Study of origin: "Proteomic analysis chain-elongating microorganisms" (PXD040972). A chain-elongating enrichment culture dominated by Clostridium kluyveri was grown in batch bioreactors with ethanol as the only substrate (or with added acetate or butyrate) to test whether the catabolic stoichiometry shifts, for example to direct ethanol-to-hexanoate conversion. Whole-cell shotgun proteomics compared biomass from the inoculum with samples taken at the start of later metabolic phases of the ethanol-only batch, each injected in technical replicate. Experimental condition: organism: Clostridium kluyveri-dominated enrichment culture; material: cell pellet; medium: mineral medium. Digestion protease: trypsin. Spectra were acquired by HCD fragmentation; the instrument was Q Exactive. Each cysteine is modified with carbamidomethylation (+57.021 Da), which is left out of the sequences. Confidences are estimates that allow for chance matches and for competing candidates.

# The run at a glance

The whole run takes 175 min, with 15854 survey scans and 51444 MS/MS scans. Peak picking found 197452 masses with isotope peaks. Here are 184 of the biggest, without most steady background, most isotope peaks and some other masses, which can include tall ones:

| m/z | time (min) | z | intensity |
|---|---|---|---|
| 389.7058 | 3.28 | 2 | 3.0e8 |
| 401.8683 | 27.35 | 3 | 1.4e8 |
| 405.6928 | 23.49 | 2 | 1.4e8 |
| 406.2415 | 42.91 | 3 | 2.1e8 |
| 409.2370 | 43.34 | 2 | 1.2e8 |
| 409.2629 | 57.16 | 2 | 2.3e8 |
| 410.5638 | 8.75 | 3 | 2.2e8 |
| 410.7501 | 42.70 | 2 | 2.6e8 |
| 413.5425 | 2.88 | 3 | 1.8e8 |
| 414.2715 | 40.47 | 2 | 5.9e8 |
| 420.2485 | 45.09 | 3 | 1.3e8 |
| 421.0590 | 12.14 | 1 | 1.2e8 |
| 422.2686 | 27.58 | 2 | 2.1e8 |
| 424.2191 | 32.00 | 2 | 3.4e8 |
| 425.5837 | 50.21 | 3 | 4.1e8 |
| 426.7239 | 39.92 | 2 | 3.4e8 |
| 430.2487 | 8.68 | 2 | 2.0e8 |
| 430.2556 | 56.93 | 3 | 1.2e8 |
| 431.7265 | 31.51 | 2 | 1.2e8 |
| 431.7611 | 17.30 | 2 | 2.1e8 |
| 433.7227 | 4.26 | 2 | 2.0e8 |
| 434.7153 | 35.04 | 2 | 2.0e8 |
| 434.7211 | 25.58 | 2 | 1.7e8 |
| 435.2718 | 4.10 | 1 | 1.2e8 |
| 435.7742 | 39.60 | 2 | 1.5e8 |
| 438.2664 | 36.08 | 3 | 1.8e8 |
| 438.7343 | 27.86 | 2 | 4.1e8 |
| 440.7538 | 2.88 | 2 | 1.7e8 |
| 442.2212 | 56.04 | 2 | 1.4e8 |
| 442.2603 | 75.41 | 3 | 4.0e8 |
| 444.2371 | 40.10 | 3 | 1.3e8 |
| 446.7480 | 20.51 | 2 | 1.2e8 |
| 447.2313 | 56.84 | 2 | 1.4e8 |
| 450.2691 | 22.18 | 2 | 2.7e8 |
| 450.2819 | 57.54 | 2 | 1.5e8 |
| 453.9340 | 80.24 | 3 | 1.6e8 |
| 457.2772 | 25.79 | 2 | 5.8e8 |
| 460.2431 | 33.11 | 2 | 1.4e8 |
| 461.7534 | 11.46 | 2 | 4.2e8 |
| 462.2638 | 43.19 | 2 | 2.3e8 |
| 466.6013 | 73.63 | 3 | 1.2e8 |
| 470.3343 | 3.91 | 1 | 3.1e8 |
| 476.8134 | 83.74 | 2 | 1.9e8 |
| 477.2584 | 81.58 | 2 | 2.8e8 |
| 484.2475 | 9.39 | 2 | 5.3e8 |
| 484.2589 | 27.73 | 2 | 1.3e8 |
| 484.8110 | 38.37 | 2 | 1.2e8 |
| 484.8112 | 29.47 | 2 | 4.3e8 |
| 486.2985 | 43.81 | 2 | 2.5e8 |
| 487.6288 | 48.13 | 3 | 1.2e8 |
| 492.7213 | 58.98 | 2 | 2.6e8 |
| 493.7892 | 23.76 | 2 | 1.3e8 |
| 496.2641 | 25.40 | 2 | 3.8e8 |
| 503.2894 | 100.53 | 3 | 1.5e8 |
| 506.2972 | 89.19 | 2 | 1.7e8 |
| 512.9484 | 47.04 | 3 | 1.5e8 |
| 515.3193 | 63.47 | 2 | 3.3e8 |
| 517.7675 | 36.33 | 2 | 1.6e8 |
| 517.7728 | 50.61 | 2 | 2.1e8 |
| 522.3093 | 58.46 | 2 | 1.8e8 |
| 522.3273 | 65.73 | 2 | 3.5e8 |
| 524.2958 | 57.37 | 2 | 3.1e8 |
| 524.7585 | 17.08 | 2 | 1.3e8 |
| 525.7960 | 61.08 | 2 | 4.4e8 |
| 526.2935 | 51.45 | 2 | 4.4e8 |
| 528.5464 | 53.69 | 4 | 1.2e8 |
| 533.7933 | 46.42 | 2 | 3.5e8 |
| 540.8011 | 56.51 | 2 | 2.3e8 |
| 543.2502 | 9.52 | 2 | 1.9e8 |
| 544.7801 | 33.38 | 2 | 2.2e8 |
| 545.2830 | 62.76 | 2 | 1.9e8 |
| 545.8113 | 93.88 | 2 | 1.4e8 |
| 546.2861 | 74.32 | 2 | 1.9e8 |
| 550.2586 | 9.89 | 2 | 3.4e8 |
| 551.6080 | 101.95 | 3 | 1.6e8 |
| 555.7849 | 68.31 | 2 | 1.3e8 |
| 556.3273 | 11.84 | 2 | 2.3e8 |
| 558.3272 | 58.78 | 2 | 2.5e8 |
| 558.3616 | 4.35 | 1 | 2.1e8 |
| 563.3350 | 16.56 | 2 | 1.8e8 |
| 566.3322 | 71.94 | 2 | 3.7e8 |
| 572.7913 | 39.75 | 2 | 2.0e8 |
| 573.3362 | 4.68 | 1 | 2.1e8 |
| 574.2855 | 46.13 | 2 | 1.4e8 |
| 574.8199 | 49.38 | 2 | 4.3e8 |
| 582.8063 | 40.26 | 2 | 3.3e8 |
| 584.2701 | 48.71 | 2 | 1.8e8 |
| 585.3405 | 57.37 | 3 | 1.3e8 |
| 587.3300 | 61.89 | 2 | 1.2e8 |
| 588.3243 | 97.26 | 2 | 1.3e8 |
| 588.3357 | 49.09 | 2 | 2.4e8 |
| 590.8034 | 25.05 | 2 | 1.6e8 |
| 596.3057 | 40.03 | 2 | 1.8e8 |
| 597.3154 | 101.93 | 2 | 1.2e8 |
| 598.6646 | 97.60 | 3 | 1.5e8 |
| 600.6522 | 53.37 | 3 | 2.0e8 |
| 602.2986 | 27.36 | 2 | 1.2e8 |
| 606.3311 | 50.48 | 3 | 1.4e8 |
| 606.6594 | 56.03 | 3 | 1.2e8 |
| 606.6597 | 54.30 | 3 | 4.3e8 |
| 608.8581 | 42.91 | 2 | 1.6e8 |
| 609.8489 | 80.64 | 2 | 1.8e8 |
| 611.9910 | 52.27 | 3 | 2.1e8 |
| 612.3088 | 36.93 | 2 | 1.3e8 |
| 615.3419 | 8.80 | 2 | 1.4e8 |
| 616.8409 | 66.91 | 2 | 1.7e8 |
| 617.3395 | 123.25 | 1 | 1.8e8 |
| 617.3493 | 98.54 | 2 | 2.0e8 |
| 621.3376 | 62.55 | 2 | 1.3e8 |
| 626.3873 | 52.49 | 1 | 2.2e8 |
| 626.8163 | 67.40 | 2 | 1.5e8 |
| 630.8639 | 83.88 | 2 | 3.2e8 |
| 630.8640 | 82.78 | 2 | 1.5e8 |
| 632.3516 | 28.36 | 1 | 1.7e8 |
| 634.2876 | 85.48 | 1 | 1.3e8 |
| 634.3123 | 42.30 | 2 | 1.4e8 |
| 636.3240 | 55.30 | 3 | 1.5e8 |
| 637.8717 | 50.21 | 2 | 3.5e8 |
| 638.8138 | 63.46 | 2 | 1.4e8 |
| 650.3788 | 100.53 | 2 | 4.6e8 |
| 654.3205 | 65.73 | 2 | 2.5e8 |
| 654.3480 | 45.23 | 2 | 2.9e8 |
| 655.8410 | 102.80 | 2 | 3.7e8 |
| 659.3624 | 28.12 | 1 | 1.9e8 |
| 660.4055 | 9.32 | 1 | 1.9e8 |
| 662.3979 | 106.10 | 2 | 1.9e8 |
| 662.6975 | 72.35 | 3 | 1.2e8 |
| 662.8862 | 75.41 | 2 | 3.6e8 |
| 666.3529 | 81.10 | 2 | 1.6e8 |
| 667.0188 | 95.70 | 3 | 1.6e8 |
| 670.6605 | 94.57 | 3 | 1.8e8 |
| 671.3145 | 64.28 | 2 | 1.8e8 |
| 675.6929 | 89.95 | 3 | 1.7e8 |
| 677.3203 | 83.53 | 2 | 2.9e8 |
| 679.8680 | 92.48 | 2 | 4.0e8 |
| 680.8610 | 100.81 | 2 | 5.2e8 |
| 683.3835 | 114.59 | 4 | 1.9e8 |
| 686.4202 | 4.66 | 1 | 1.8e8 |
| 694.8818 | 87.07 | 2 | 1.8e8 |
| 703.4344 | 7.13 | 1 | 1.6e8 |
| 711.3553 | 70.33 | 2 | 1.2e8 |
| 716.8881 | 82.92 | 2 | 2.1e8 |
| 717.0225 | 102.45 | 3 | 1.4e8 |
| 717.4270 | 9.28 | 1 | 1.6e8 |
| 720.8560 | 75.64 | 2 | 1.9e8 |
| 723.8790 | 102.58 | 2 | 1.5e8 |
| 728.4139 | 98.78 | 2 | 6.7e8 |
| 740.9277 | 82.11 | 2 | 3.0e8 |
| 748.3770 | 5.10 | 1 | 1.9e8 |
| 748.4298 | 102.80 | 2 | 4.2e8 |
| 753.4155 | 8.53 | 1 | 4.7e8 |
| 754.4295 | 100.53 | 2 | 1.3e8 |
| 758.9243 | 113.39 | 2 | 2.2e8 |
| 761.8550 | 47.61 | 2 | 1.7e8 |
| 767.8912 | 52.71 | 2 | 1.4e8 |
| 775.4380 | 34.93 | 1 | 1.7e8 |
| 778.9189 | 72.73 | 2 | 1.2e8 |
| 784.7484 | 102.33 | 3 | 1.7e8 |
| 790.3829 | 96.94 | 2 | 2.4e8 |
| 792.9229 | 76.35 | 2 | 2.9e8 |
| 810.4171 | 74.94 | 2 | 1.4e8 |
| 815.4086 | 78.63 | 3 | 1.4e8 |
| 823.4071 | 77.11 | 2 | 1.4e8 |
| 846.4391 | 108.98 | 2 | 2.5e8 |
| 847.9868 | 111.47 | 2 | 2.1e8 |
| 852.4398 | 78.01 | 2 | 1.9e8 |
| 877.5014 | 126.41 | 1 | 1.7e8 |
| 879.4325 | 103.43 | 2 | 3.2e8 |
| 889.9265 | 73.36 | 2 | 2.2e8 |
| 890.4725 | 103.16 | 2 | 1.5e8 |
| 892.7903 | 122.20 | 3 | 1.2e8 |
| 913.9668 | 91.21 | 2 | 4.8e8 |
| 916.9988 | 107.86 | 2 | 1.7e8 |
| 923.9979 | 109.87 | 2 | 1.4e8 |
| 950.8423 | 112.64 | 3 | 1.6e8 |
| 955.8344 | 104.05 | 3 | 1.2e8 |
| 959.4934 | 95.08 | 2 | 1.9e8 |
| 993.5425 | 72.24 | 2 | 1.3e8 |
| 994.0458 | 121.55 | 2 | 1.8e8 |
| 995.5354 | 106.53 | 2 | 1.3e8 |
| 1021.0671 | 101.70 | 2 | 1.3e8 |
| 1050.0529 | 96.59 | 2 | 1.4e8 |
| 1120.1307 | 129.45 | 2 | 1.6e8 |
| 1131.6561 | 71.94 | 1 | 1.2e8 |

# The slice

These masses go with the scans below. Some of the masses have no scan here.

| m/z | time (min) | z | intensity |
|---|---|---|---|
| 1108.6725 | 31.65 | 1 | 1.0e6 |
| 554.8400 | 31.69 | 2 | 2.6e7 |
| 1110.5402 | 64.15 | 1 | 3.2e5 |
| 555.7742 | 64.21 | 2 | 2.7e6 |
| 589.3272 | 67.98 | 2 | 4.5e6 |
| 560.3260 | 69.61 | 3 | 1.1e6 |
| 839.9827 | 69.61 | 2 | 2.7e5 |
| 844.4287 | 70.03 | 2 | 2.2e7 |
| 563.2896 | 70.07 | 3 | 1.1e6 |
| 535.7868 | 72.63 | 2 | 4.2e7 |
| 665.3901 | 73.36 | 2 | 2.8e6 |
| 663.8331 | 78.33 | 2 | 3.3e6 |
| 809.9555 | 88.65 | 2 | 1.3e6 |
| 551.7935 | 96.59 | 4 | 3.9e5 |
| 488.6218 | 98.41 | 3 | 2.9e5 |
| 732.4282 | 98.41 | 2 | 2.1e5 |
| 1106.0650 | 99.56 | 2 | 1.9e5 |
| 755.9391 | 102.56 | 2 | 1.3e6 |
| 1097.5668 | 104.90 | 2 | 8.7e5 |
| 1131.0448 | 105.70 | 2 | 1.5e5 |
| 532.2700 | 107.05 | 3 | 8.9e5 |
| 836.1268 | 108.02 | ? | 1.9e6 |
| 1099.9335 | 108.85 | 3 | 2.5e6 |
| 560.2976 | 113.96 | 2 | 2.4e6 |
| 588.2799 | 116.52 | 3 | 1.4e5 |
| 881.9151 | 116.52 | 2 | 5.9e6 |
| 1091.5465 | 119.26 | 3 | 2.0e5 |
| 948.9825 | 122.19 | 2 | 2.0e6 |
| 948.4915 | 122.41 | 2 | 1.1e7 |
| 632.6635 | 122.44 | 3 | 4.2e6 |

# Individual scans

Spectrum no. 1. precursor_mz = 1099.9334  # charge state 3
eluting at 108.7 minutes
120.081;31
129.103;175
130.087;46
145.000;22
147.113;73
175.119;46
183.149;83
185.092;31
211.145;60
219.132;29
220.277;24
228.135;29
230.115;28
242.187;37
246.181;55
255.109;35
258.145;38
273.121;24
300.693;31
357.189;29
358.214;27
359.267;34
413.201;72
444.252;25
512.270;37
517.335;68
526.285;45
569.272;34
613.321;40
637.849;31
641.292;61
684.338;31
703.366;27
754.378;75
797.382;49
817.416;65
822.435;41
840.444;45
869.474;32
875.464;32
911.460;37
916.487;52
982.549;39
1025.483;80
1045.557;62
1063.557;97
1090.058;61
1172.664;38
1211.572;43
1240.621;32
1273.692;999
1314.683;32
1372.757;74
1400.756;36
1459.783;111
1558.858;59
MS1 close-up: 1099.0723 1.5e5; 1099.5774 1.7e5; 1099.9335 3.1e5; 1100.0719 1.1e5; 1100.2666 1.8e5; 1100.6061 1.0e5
Leading candidate: GNTATNVLKPATLETGAVVSVPIFVNQGETIR selected as M+1
Assignment confidence: very likely, 85%
Other candidates: another sequence or form, long shot, 15%
Annotated peaks:
175.119,y1+
703.366,y6+
817.416,y7+
916.487,y8+
1063.557,y9+
1273.692,y11+
1372.757,y12+
1459.783,y13+
1558.858,y14+
273.121,b3+
255.109,b3-H2O+
641.292,b7-NH3+
754.378,b8-NH3+
183.149,int(PI-CO)
211.145,int(PI)
228.135,int(GAV)
230.115,int(TGA)
242.187,int(LK)
358.214,int(PIF)
512.270,int(PATLE)
613.321,int(PATLET)
120.081,immonium F

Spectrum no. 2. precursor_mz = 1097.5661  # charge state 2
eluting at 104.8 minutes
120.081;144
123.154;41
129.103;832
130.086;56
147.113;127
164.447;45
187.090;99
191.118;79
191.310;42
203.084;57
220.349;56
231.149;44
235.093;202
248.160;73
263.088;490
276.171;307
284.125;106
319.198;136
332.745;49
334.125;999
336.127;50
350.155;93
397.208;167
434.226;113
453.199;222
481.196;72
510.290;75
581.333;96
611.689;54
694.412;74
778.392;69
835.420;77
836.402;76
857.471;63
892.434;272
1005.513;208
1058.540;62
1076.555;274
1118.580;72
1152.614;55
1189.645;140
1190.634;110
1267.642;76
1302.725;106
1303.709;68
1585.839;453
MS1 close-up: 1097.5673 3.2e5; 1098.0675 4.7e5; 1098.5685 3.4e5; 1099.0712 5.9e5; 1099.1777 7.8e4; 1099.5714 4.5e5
Leading candidate: MMAFKPDALIALGGGSSIDATK
Assignment confidence: near certain, 99%
Annotated peaks:
147.113,y1+
248.160,y2+
319.198,y3+
434.226,y4+
778.392,y8+
835.420,y9+
892.434,y10+
1005.513,y11+
1076.555,y12+
1189.645,y13+
1302.725,y14+
1585.839,y17+
857.471,y18++
263.088,b2+
334.125,b3+
481.196,b4+
1118.580,b10+
129.103,y1-H2O+
130.086,y1-NH3+
1058.540,y12-H2O+
235.093,a2+
453.199,a4+
203.084,int(MA)
276.171,int(FK)
284.125,int(PDA)
350.155,int(MAF)
397.208,int(PDAL)
510.290,int(PDALI)
120.081,immonium F

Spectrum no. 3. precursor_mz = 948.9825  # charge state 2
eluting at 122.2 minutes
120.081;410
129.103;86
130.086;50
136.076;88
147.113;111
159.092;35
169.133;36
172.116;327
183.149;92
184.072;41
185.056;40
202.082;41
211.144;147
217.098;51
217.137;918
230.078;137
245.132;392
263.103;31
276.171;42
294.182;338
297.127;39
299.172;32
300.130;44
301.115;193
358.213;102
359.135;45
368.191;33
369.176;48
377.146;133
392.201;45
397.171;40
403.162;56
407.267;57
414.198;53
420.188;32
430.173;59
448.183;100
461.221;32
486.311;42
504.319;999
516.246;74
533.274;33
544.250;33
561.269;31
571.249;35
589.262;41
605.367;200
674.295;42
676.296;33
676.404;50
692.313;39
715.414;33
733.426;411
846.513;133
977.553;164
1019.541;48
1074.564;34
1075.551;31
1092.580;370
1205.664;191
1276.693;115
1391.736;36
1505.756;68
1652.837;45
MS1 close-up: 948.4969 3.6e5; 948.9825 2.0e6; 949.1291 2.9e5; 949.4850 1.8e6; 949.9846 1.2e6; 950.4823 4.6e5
Leading candidate: MIFNN[Deamidated]AIDMIGATPLFK
Assignment confidence: very likely, 85%
Other candidates: MIFN[Deamidated]NAIDMIGATPLFK, long shot, 10%
Same sequence; the site is what is uncertain.
Annotated peaks under the best match:
147.113,y1+
294.182,y2+
407.267,y3+
504.319,y4+
605.367,y5+
676.404,y6+
733.426,y7+
846.513,y8+
977.553,y9+
1092.580,y10+
1205.664,y11+
1276.693,y12+
1391.736,y13+
1652.837,y15+
245.132,b2+
392.201,b3+
692.313,b6+
129.103,y1-H2O+
130.086,y1-NH3+
276.171,y2-H2O+
486.311,y4-H2O+
715.414,y7-H2O+
1074.564,y10-H2O+
1075.551,y10-NH3+
674.295,b6-H2O+
217.137,a2+
183.149,int(PL-CO)
202.082,int(NN[Deamidated]-CO)
211.144,int(PL)
230.078,int(NN[Deamidated])
301.115,int(NN[Deamidated]A)
358.213,int(PLF)
377.146,int(FNN[Deamidated])
414.198,int(NN[Deamidated]AI)
448.183,int(FNN[Deamidated]A)
120.081,immonium F

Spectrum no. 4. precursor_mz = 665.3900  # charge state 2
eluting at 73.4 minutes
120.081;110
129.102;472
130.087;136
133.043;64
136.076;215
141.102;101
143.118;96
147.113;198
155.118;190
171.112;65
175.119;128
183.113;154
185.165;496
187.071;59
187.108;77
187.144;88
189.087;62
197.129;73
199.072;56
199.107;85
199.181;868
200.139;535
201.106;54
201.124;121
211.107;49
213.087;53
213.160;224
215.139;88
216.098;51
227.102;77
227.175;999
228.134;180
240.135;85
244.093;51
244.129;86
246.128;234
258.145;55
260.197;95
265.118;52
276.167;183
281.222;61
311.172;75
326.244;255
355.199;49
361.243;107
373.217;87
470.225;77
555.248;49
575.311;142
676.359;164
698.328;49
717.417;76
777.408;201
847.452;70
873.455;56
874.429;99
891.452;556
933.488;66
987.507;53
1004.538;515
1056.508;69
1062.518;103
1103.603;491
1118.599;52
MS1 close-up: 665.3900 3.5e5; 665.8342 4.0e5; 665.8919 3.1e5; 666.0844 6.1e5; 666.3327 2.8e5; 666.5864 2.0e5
Leading candidate: IIVINTTGLETR
Assignment confidence: near certain, 99%
Annotated peaks:
175.119,y1+
276.167,y2+
575.311,y5+
676.359,y6+
777.408,y7+
891.452,y8+
1004.538,y9+
1103.603,y10+
227.175,b2+
326.244,b3+
874.429,y8-NH3+
987.507,y9-NH3+
199.181,a2+
143.118,int(GL-CO)
171.112,int(GL)
185.165,int(IV-CO)
200.139,int(IN-CO)
213.160,int(IV)
216.098,int(NT)
228.134,int(IN)

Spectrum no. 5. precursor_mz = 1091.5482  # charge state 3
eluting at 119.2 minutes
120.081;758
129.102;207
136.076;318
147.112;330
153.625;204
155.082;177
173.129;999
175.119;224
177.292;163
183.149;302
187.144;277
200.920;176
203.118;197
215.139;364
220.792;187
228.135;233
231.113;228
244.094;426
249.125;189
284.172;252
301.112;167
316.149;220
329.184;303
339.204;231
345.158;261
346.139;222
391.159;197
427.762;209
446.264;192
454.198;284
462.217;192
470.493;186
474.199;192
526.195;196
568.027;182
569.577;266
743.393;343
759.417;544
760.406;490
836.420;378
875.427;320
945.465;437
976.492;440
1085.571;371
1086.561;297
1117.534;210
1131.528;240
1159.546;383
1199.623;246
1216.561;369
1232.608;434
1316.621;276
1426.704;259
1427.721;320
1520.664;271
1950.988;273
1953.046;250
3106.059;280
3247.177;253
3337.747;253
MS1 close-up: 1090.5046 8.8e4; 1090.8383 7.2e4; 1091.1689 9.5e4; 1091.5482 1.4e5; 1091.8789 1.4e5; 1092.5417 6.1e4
Leading candidate: SIDSSICAIMIEPIQGEGGIN[Deamidated]PLSEEFVHK selected as M+1
Assignment confidence: long shot, 30%
Other candidates: SIDSSICAIMIEPIQGEGGINPLSEEFVHK selected as M+2, long shot, 25%; another sequence or form, toss-up, 45%
Deamidation and a 13C precursor both add about 1 Da.
Annotated peaks under the best match:
147.112,y1+
284.172,y2+
875.427,y7+
1085.571,y9+
1427.721,y13+
976.492,y18++
316.149,b3+
129.102,y1-H2O+
1426.704,y26-NH3++
173.129,a2+
228.135,int(GGI)
244.094,int(GEG)
301.112,int(GEGG)
339.204,int(PIQ)
345.158,int(ICA)
120.081,immonium F

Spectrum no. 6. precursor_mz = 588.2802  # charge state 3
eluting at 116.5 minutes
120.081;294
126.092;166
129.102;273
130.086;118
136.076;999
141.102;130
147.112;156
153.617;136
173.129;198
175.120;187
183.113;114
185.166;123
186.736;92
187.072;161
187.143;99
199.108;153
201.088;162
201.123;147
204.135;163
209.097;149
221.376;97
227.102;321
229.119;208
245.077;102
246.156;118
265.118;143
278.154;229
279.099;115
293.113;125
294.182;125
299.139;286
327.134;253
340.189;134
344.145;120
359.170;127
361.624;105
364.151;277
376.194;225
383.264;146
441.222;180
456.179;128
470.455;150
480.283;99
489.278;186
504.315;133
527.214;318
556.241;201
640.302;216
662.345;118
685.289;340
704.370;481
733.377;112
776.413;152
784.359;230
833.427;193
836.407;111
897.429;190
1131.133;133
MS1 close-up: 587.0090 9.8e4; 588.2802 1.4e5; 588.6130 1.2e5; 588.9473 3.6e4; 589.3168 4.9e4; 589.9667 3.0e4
Leading candidate: YYEALPEIVEN[Deamidated]YMK
Assignment confidence: near certain, 98%
Annotated peaks:
147.112,y1+
278.154,y2+
441.222,y3+
556.241,y4+
685.289,y5+
784.359,y6+
897.429,y7+
327.134,b2+
456.179,b3+
527.214,b4+
640.302,b5+
129.102,y1-H2O+
130.086,y1-NH3+
299.139,a2+
340.189,int(LPE)
344.145,int(VEN[Deamidated])
364.151,int(YEA)
136.076,immonium Y

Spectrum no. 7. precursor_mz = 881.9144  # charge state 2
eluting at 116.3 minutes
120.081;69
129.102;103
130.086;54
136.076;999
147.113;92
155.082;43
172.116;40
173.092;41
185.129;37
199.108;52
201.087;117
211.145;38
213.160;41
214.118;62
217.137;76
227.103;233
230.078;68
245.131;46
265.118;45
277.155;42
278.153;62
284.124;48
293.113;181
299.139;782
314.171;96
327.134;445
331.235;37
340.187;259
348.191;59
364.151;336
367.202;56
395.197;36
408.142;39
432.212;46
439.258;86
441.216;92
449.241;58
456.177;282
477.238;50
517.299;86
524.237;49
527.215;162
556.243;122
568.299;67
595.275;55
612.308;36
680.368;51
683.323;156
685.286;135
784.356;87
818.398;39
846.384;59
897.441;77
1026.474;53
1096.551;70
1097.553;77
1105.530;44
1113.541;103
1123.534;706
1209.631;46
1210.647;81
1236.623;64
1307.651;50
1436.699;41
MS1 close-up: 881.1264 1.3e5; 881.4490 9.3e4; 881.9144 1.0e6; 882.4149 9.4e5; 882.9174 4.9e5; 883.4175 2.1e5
Same neutral mass as scan 6, in a different charge state and at about the same time. The peaks in common include that scan's b4+, y1+, y2+, y3+, y4+, y5+, y6+ and y7+.
Leading candidate: YYEALPEIVEN[Deamidated]YMK
Assignment confidence: near certain, 99%
Annotated peaks:
147.113,y1+
278.153,y2+
441.216,y3+
556.243,y4+
685.286,y5+
784.356,y6+
897.441,y7+
1026.474,y8+
1123.534,y9+
1236.623,y10+
1307.651,y11+
1436.699,y12+
327.134,b2+
456.177,b3+
527.215,b4+
129.102,y1-H2O+
130.086,y1-NH3+
1105.530,y9-H2O+
299.139,a2+
173.092,int(EA-CO)
185.129,int(AL)
199.108,int(PE-CO)
201.087,int(EA)
211.145,int(LP)
213.160,int(IV)
227.103,int(PE)
265.118,int(YE-CO)
293.113,int(YE)
314.171,int(EAL)
340.187,int(LPE)
364.151,int(YEA)
408.142,int(EN[Deamidated]Y)
439.258,int(PEIV)
477.238,int(YEAL)
568.299,int(PEIVE)
683.323,int(PEIVEN[Deamidated])
136.076,immonium Y

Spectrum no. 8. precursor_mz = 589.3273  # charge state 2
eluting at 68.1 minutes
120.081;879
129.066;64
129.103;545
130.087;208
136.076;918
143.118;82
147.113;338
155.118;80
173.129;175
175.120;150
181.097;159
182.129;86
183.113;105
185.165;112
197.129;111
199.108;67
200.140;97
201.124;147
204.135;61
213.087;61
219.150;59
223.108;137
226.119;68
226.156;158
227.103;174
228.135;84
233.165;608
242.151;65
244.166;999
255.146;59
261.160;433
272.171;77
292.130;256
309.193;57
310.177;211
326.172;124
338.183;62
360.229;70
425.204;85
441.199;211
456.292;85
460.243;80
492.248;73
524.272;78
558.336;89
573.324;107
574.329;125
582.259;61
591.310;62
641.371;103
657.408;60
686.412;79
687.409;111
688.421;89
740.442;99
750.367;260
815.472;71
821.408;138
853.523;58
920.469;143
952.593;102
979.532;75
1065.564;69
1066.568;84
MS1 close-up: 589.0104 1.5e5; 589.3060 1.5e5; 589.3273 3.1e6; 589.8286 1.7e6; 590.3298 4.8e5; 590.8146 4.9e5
Leading candidate: no confident match

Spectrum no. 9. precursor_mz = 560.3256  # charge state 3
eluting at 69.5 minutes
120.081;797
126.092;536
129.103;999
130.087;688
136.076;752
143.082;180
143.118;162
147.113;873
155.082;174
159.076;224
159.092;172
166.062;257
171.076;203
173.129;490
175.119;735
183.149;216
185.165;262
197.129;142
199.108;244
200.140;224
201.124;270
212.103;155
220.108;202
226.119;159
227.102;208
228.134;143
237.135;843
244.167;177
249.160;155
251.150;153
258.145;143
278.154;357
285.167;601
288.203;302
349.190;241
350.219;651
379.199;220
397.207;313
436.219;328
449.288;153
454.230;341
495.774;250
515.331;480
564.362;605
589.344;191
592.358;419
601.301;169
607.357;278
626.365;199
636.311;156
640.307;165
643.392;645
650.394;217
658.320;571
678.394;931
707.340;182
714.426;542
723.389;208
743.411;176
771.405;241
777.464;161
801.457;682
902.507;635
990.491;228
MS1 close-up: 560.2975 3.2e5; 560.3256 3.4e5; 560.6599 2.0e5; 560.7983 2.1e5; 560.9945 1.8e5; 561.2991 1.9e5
Leading candidate: VHIVTGAVTSAQNIIR
Assignment confidence: near certain, 99%
Annotated peaks:
175.119,y1+
288.203,y2+
515.331,y4+
643.392,y5+
714.426,y6+
801.457,y7+
902.507,y8+
237.135,b2+
350.219,b3+
449.288,b4+
607.357,b6+
678.394,b7+
777.464,b8+
626.365,y5-NH3+
589.344,b6-H2O+
228.134,int(GAV)
258.145,int(VTG)

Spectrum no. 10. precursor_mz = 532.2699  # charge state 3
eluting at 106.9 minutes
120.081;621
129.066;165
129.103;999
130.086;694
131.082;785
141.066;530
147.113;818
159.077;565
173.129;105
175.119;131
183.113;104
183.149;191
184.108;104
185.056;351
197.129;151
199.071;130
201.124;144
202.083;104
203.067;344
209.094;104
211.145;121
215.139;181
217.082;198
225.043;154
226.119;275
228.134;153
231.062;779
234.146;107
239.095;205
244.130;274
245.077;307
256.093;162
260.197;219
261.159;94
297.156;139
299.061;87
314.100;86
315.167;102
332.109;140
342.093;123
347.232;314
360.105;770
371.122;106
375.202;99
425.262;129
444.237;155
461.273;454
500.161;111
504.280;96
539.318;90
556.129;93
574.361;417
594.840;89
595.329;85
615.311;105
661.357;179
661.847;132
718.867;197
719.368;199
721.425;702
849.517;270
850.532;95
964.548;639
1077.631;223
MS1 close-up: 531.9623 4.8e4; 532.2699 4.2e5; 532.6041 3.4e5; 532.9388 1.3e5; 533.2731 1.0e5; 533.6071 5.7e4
Leading candidate: GTDDEIDKFLNSIK
Assignment confidence: near certain, 99%
Annotated peaks:
147.113,y1+
260.197,y2+
347.232,y3+
461.273,y4+
574.361,y5+
721.425,y6+
849.517,y7+
425.262,y7++
964.548,y8+
1077.631,y9+
539.318,y9++
661.357,y11++
718.867,y12++
159.077,b2+
129.103,y1-H2O+
130.086,y1-NH3+
594.840,y10-H2O++
595.329,y10-NH3++
141.066,b2-H2O+
256.093,b3-H2O+
371.122,b4-H2O+
500.161,b5-H2O+
131.082,a2+
173.129,int(SI-CO)
183.113,int(SI-H2O)
199.071,int(TD-H2O)
201.124,int(SI)
202.083,int(NS)
203.067,int(DD-CO)
217.082,int(TD)
228.134,int(LN)
231.062,int(DD)
244.130,int(DK)
245.077,int(DE)
261.159,int(FL)
297.156,int(LNS-H2O)
314.100,int(TDD-H2O)
315.167,int(LNS)
332.109,int(TDD)
342.093,int(DDE-H2O)
360.105,int(DDE)
375.202,int(FLN)
504.280,int(IDKF)
120.081,immonium F
719.368,y12++ M+1

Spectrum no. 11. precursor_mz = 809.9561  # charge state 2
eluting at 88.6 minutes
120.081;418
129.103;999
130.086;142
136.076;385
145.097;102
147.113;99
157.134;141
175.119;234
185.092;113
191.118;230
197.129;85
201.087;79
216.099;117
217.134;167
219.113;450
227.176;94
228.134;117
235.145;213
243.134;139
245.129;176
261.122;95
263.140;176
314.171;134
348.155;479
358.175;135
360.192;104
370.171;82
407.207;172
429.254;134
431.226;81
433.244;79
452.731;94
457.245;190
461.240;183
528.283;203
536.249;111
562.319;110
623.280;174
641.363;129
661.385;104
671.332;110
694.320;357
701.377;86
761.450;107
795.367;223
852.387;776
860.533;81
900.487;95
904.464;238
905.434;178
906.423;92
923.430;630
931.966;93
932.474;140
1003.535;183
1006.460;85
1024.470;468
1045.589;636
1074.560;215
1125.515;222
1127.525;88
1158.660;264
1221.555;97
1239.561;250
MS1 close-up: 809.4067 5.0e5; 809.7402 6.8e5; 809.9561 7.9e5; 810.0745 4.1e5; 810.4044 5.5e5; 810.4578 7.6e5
Leading candidate: FAELLGEVVVADTKK
Assignment confidence: near certain, 99%
Annotated peaks:
147.113,y1+
562.319,y5+
661.385,y6+
1045.589,y10+
1158.660,y11+
219.113,b2+
348.155,b3+
461.240,b4+
129.103,y1-H2O+
130.086,y1-NH3+
191.118,a2+
433.244,a4+
314.171,int(AEL)
120.081,immonium F

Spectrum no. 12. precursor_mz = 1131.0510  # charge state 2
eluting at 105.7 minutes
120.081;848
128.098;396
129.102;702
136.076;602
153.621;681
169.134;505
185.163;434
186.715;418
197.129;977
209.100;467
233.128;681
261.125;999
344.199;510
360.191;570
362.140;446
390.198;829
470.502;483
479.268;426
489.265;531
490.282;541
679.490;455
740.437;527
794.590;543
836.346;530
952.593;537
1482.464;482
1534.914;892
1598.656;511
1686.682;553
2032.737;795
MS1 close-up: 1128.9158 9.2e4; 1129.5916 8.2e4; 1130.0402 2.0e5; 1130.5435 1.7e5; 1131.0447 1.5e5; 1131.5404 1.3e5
Leading candidate: YPVFTQGTNVNFCEIVNEK selected as M+2
Assignment confidence: toss-up, 55%
Other candidates: another sequence or form, toss-up, 45%
Annotated peaks:
390.198,y3+
489.265,y4+
261.125,b2+
360.191,b3+
129.102,y1-H2O+
233.128,a2+
344.199,int(PVF)
120.081,immonium F
136.076,immonium Y

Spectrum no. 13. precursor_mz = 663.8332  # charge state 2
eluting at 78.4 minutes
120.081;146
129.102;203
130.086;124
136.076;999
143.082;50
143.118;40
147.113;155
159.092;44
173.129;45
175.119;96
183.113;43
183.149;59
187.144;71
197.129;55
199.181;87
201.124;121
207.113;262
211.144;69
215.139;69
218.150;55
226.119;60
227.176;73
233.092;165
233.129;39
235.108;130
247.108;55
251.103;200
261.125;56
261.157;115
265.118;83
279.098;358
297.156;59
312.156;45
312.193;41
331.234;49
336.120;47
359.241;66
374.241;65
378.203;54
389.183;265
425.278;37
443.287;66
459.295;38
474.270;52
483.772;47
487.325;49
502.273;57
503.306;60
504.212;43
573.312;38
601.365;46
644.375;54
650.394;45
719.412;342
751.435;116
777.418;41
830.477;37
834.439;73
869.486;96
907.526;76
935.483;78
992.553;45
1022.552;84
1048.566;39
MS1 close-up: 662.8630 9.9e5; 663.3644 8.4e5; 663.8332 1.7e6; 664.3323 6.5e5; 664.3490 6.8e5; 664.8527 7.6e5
Leading candidate: YDLTDPYQIAK
Assignment confidence: near certain, 99%
Annotated peaks:
147.113,y1+
218.150,y2+
331.234,y3+
459.295,y4+
719.412,y6+
834.439,y7+
935.483,y8+
1048.566,y9+
279.098,b2+
129.102,y1-H2O+
130.086,y1-NH3+
201.124,y2-NH3+
251.103,a2+
187.144,int(LT-CO)
197.129,int(LT-H2O)
215.139,int(LT)
233.129,int(PY-CO)
261.125,int(PY)
389.183,int(PYQ)
504.212,int(DPYQ)
136.076,immonium Y

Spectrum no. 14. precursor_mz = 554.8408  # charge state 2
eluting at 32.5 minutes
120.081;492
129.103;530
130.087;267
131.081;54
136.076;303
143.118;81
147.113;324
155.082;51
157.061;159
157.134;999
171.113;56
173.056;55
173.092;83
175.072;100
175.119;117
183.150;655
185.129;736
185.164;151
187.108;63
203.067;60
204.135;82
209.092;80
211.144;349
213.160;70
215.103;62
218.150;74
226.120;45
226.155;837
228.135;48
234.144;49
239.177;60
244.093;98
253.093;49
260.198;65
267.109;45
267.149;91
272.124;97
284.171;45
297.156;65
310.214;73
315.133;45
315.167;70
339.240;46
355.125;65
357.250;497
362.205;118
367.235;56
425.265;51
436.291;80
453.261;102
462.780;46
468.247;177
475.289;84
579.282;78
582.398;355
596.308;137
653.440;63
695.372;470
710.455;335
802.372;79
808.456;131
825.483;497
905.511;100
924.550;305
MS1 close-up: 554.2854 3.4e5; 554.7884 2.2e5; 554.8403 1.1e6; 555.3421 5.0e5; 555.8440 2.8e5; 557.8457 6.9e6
Leading candidate: ALVDGAPKPLK
Assignment confidence: near certain, 99%
Annotated peaks:
147.113,y1+
260.198,y2+
357.250,y3+
582.398,y5+
653.440,y6+
710.455,y7+
825.483,y8+
924.550,y9+
462.780,y9++
185.129,b2+
129.103,y1-H2O+
130.087,y1-NH3+
339.240,y3-H2O+
808.456,y8-NH3+
157.134,a2+
226.120,int(GAP)
244.093,int(DGA)
272.124,int(VDG)
436.291,int(PKPL)

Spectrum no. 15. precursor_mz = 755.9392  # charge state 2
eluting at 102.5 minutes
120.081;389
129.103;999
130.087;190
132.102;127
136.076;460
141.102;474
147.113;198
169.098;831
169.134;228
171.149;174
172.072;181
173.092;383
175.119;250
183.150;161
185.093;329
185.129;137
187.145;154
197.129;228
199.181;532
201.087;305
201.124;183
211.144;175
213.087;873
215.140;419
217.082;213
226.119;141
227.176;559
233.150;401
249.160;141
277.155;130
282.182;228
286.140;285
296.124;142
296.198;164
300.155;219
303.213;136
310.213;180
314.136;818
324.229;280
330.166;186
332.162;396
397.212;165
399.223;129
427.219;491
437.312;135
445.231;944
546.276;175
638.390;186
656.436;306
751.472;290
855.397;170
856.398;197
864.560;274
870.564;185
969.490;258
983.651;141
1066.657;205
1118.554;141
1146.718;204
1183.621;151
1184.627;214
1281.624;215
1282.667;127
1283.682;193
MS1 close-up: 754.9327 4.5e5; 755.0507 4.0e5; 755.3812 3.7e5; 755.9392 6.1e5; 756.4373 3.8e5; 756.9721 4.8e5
Leading candidate: KLDAPILLTTPDTL
Assignment confidence: near certain, 99%
Annotated peaks:
132.102,y1+
233.150,y2+
445.231,y4+
546.276,y5+
638.390,b6+
751.472,b7+
864.560,b8+
1066.657,b10+
215.140,y2-H2O+
330.166,y3-H2O+
427.219,y4-H2O+

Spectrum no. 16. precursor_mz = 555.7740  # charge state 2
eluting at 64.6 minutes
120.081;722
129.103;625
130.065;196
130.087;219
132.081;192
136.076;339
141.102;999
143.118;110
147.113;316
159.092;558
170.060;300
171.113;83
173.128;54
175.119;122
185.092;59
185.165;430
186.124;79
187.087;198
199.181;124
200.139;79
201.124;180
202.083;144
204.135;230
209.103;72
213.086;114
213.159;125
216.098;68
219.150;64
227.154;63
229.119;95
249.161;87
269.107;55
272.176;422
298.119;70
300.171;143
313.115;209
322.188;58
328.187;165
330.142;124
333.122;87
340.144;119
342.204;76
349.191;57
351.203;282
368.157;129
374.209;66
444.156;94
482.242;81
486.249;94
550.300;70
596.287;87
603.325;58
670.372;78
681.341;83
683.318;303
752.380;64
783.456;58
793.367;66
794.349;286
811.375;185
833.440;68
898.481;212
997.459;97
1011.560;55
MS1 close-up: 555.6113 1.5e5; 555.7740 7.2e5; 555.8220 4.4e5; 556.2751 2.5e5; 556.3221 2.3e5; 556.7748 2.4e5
Leading candidate: IWQSNMFGK
Assignment confidence: near certain, 99%
Annotated peaks:
147.113,y1+
204.135,y2+
351.203,y3+
482.242,y4+
596.287,y5+
683.318,y6+
811.375,y7+
997.459,y8+
300.171,b2+
129.103,y1-H2O+
130.087,y1-NH3+
186.124,y2-H2O+
793.367,y7-H2O+
794.349,y7-NH3+
272.176,a2+
330.142,int(QSN)
333.122,int(SNM)
120.081,immonium F
159.092,immonium W

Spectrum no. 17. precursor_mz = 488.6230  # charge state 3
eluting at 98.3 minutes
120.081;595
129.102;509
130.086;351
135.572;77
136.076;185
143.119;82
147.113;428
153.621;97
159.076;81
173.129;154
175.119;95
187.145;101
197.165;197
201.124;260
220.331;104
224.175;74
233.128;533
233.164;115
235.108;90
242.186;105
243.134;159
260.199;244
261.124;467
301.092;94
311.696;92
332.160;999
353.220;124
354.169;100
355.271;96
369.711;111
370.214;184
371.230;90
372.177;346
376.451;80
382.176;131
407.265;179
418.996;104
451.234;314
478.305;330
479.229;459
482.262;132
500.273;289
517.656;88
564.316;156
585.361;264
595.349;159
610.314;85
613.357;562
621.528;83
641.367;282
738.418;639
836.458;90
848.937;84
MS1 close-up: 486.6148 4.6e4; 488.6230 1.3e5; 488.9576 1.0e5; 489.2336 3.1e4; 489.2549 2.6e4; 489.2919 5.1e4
Leading candidate: KLEEILPYAFIK
Assignment confidence: near certain, 99%
Annotated peaks:
147.113,y1+
260.199,y2+
407.265,y3+
478.305,y4+
641.367,y5+
738.418,y6+
369.711,y6++
242.186,b2+
371.230,b3+
500.273,b4+
613.357,b5+
129.102,y1-H2O+
130.086,y1-NH3+
224.175,b2-H2O+
353.220,b3-H2O+
482.262,b4-H2O+
595.349,b5-H2O+
585.361,a5+
233.128,int(PY-CO)
235.108,int(YA)
243.134,int(LE)
261.124,int(PY)
332.160,int(PYA)
354.169,int(LEE-H2O)
372.177,int(LEE)
382.176,int(YAF)
479.229,int(PYAF)
120.081,immonium F
136.076,immonium Y

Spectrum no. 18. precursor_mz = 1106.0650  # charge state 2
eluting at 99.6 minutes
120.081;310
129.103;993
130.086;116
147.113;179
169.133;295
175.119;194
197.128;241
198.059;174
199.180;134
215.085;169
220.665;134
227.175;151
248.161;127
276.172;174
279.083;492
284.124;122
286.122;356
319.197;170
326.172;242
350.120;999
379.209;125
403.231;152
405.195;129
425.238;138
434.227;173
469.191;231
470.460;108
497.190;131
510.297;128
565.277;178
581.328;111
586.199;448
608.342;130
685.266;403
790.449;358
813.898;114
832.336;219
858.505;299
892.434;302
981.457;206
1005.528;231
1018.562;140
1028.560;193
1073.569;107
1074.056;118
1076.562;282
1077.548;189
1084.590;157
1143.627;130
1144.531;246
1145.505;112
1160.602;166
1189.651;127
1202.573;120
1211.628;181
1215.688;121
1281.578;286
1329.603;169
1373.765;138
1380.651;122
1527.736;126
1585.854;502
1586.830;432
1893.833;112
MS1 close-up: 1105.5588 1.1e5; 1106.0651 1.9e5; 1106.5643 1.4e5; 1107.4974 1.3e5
Leading candidate: M[Oxidation]MAFKPDALIALGGGSSIDATK selected as M+1
Assignment confidence: very likely, 90%
Other candidates: MM[Oxidation]AFKPDALIALGGGSSIDATK selected as M+1, long shot, 5%
Same sequence; the site is what is uncertain.
Annotated peaks under the best match:
147.113,y1+
248.161,y2+
319.197,y3+
434.227,y4+
892.434,y10+
1005.528,y11+
1076.562,y12+
1189.651,y13+
1373.765,y15+
1585.854,y17+
279.083,b2+
350.120,b3+
497.190,b4+
129.103,y1-H2O+
130.086,y1-NH3+
215.085,b2-CH4SO+
286.122,b3-CH4SO+
469.191,a4+
1073.569,prec-CH4SO++
284.124,int(PDA)
581.328,int(PDALIA)
120.081,immonium F

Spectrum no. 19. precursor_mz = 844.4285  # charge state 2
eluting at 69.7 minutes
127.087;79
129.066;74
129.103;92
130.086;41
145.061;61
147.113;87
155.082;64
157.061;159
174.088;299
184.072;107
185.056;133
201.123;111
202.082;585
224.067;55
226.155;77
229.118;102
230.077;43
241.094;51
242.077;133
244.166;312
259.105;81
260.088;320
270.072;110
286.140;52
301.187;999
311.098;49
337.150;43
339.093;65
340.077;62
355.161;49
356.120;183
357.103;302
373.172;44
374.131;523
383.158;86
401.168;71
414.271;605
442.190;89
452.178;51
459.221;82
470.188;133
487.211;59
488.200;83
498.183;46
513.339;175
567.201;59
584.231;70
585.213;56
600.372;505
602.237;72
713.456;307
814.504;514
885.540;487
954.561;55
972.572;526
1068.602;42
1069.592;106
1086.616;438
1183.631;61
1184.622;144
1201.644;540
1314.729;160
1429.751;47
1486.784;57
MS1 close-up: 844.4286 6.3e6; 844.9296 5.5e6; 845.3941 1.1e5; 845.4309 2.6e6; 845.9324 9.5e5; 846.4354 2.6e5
Leading candidate: NSGDLDNSATLSVIGPK
Assignment confidence: near certain, 99%
Annotated peaks:
147.113,y1+
244.166,y2+
301.187,y3+
414.271,y4+
513.339,y5+
600.372,y6+
713.456,y7+
814.504,y8+
885.540,y9+
972.572,y10+
1086.616,y11+
1201.644,y12+
1314.729,y13+
1429.751,y14+
1486.784,y15+
202.082,b2+
259.105,b3+
374.131,b4+
487.211,b5+
602.237,b6+
129.103,y1-H2O+
130.086,y1-NH3+
226.155,y2-H2O+
954.561,y10-H2O+
1068.602,y11-H2O+
1069.592,y11-NH3+
1183.631,y12-H2O+
1184.622,y12-NH3+
184.072,b2-H2O+
185.056,b2-NH3+
241.094,b3-H2O+
242.077,b3-NH3+
356.120,b4-H2O+
357.103,b4-NH3+
470.188,b5-NH3+
584.231,b6-H2O+
585.213,b6-NH3+
174.088,a2+
459.221,a5+
127.087,int(GP-CO)
145.061,int(SG)
155.082,int(GP)
201.123,int(LS)
229.118,int(DL)
230.077,int(DN)
260.088,int(SGD)
286.140,int(GDL)
373.172,int(SGDL)
401.168,int(GDLD)

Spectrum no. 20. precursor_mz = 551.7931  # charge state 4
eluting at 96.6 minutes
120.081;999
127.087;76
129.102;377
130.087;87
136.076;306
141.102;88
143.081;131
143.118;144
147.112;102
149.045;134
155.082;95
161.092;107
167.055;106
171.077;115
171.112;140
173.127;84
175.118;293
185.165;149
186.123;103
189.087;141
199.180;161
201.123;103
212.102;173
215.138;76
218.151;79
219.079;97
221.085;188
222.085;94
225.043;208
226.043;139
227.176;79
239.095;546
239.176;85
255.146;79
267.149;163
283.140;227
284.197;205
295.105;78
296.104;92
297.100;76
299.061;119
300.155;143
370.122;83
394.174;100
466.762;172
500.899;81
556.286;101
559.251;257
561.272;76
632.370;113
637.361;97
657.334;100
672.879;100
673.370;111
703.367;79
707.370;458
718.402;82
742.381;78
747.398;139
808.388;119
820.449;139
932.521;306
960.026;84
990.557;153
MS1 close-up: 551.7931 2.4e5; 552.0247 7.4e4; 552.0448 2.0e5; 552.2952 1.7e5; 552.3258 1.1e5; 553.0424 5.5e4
Leading candidate: STPGGAFEIADIIGKDESLKR
Assignment confidence: very likely, 90%
Annotated peaks:
175.118,y1+
632.370,y5+
747.398,y6+
932.521,y8+
466.762,y8++
637.361,y11++
672.879,y12++
960.026,y18++
189.087,b2+
171.077,b2-H2O+
161.092,a2+
212.102,int(PGG)
283.140,int(PGGA)
284.197,int(IIG)
300.155,int(IAD)
559.251,int(PGGAFE)
120.081,immonium F

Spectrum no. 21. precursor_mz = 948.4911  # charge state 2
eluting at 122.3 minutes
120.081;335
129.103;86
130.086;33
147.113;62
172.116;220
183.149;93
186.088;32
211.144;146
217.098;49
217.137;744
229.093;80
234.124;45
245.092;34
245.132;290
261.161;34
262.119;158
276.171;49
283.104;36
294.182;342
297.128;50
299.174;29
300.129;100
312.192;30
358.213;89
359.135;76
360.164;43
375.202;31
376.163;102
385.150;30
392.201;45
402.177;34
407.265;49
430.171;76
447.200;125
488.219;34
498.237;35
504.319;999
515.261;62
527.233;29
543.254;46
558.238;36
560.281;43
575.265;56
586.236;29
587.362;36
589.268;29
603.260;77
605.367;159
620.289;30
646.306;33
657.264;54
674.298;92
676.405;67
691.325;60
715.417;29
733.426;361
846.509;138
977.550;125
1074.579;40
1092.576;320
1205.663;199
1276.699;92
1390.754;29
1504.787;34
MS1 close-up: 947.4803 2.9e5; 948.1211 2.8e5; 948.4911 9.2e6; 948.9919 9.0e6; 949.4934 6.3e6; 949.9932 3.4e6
Relative to scan 3, this peptide measures about 0.98 Da lighter. The peaks in common include that scan's y5+, y6+, y7+, y8+, y9+, y10+, y11+ and y12+. Moved by the same mass: scan 3's b6+ to 691.325, y13+ to 1390.754.
Leading candidate: MIFNNAIDMIGATPLFK
Assignment confidence: near certain, 99%
Annotated peaks:
147.113,y1+
294.182,y2+
407.265,y3+
504.319,y4+
605.367,y5+
676.405,y6+
733.426,y7+
846.509,y8+
977.550,y9+
1092.576,y10+
1205.663,y11+
1276.699,y12+
1390.754,y13+
1504.787,y14+
245.132,b2+
392.201,b3+
620.289,b5+
691.325,b6+
129.103,y1-H2O+
130.086,y1-NH3+
276.171,y2-H2O+
587.362,y5-H2O+
715.417,y7-H2O+
603.260,b5-NH3+
674.298,b6-NH3+
217.137,a2+
183.149,int(PL-CO)
186.088,int(NA)
211.144,int(PL)
229.093,int(NN)
234.124,int(FN-CO)
261.161,int(IF)
262.119,int(FN)
299.174,int(NAI)
300.129,int(NNA)
312.192,int(TPL)
358.213,int(PLF)
375.202,int(IFN)
376.163,int(FNN)
447.200,int(FNNA)
120.081,immonium F

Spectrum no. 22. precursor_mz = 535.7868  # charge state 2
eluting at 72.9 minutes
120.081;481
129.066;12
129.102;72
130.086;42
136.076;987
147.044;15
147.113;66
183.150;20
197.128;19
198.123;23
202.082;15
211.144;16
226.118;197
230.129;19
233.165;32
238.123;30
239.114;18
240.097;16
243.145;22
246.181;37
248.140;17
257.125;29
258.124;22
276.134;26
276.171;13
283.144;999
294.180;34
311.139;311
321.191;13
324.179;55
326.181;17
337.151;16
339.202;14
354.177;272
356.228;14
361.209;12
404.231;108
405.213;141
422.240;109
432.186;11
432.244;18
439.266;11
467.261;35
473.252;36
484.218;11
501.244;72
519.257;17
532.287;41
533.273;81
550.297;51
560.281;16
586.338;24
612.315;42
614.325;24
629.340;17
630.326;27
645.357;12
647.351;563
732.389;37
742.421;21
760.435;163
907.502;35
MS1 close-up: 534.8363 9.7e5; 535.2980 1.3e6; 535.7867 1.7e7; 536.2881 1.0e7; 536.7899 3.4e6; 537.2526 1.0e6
Leading candidate: YFLPQQFK
Assignment confidence: near certain, 99%
Annotated peaks:
147.113,y1+
294.180,y2+
422.240,y3+
550.297,y4+
647.351,y5+
324.179,y5++
760.435,y6+
907.502,y7+
311.139,b2+
129.102,y1-H2O+
130.086,y1-NH3+
276.171,y2-H2O+
404.231,y3-H2O+
405.213,y3-NH3+
532.287,y4-H2O+
533.273,y4-NH3+
630.326,y5-NH3+
283.144,a2+
183.150,int(LP-CO)
198.123,int(PQ-CO)
211.144,int(LP)
226.118,int(PQ)
248.140,int(QF-CO)
257.125,int(QQ)
276.134,int(QF)
339.202,int(LPQ)
354.177,int(PQQ)
467.261,int(LPQQ)
501.244,int(PQQF)
120.081,immonium F
136.076,immonium Y

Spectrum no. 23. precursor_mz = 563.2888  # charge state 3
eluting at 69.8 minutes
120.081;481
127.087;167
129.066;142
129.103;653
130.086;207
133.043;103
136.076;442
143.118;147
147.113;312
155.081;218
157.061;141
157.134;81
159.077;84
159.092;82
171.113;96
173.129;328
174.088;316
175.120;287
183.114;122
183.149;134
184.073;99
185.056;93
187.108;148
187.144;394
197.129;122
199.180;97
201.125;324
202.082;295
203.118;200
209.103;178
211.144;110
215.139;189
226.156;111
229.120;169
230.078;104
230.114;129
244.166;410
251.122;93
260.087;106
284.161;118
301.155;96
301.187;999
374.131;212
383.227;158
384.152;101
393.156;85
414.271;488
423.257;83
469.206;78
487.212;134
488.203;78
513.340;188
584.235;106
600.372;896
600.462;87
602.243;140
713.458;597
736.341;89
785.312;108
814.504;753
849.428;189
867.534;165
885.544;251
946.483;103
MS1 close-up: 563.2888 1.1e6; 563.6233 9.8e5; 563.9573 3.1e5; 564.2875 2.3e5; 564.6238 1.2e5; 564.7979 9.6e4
The same neutral mass as scan 19, in a different charge state and at about the same time. Shared peaks include that scan's y2+, y3+, y4+, y5+, y6+, y7+, y8+ and y9+.
Leading candidate: NSGDLDNSATLSVIGPK
Assignment confidence: near certain, 99%
Annotated peaks:
147.113,y1+
244.166,y2+
301.187,y3+
414.271,y4+
513.340,y5+
600.372,y6+
713.458,y7+
814.504,y8+
885.544,y9+
202.082,b2+
374.131,b4+
487.212,b5+
602.243,b6+
129.103,y1-H2O+
130.086,y1-NH3+
226.156,y2-H2O+
284.161,y3-NH3+
867.534,y9-H2O+
184.073,b2-H2O+
185.056,b2-NH3+
469.206,b5-H2O+
584.235,b6-H2O+
785.312,b8-H2O+
174.088,a2+
127.087,int(GP-CO)
143.118,int(IG-CO)
155.081,int(GP)
159.077,int(SA)
171.113,int(IG)
173.129,int(LS-CO)
183.114,int(LS-H2O)
187.108,int(SV)
187.144,int(TL-CO)
197.129,int(TL-H2O)
201.125,int(LS)
215.139,int(TL)
229.120,int(DL)
230.078,int(DN)
260.087,int(SGD)

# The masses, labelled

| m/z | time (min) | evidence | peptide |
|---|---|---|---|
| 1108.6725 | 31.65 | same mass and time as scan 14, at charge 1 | ALVDGAPKPLK |
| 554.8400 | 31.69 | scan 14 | ALVDGAPKPLK |
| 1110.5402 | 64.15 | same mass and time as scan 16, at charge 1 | IWQSNMFGK |
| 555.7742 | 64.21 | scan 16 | IWQSNMFGK |
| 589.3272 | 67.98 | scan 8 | no label |
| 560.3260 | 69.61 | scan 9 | VHIVTGAVTSAQNIIR |
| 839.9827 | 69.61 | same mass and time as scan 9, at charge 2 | VHIVTGAVTSAQNIIR |
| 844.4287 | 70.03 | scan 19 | NSGDLDNSATLSVIGPK |
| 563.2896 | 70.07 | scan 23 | NSGDLDNSATLSVIGPK |
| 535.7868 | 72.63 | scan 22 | YFLPQQFK |
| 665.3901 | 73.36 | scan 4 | IIVINTTGLETR |
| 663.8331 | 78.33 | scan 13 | YDLTDPYQIAK |
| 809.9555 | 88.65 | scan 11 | FAELLGEVVVADTKK |
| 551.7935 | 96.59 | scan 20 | STPGGAFEIADIIGKDESLKR |
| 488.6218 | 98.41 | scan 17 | KLEEILPYAFIK |
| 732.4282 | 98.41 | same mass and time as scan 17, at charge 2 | KLEEILPYAFIK |
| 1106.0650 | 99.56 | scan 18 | M[Oxidation]MAFKPDALIALGGGSSIDATK selected as M+1 (site uncertain) |
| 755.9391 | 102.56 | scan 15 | KLDAPILLTTPDTL |
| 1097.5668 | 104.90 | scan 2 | MMAFKPDALIALGGGSSIDATK |
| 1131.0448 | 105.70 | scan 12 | YPVFTQGTNVNFCEIVNEK selected as M+2 (uncertain) |
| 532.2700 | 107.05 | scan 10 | GTDDEIDKFLNSIK |
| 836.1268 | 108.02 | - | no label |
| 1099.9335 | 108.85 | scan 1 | GNTATNVLKPATLETGAVVSVPIFVNQGETIR selected as M+1 |
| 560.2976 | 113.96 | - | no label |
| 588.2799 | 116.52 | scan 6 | YYEALPEIVEN[Deamidated]YMK |
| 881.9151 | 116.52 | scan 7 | YYEALPEIVEN[Deamidated]YMK |
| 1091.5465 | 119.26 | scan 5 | SIDSSICAIMIEPIQGEGGIN[Deamidated]PLSEEFVHK selected as M+1 (only a guess) |
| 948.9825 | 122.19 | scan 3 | MIFNN[Deamidated]AIDMIGATPLFK (site uncertain) |
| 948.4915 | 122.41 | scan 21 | MIFNNAIDMIGATPLFK |
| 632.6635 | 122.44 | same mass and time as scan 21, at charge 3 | MIFNNAIDMIGATPLFK |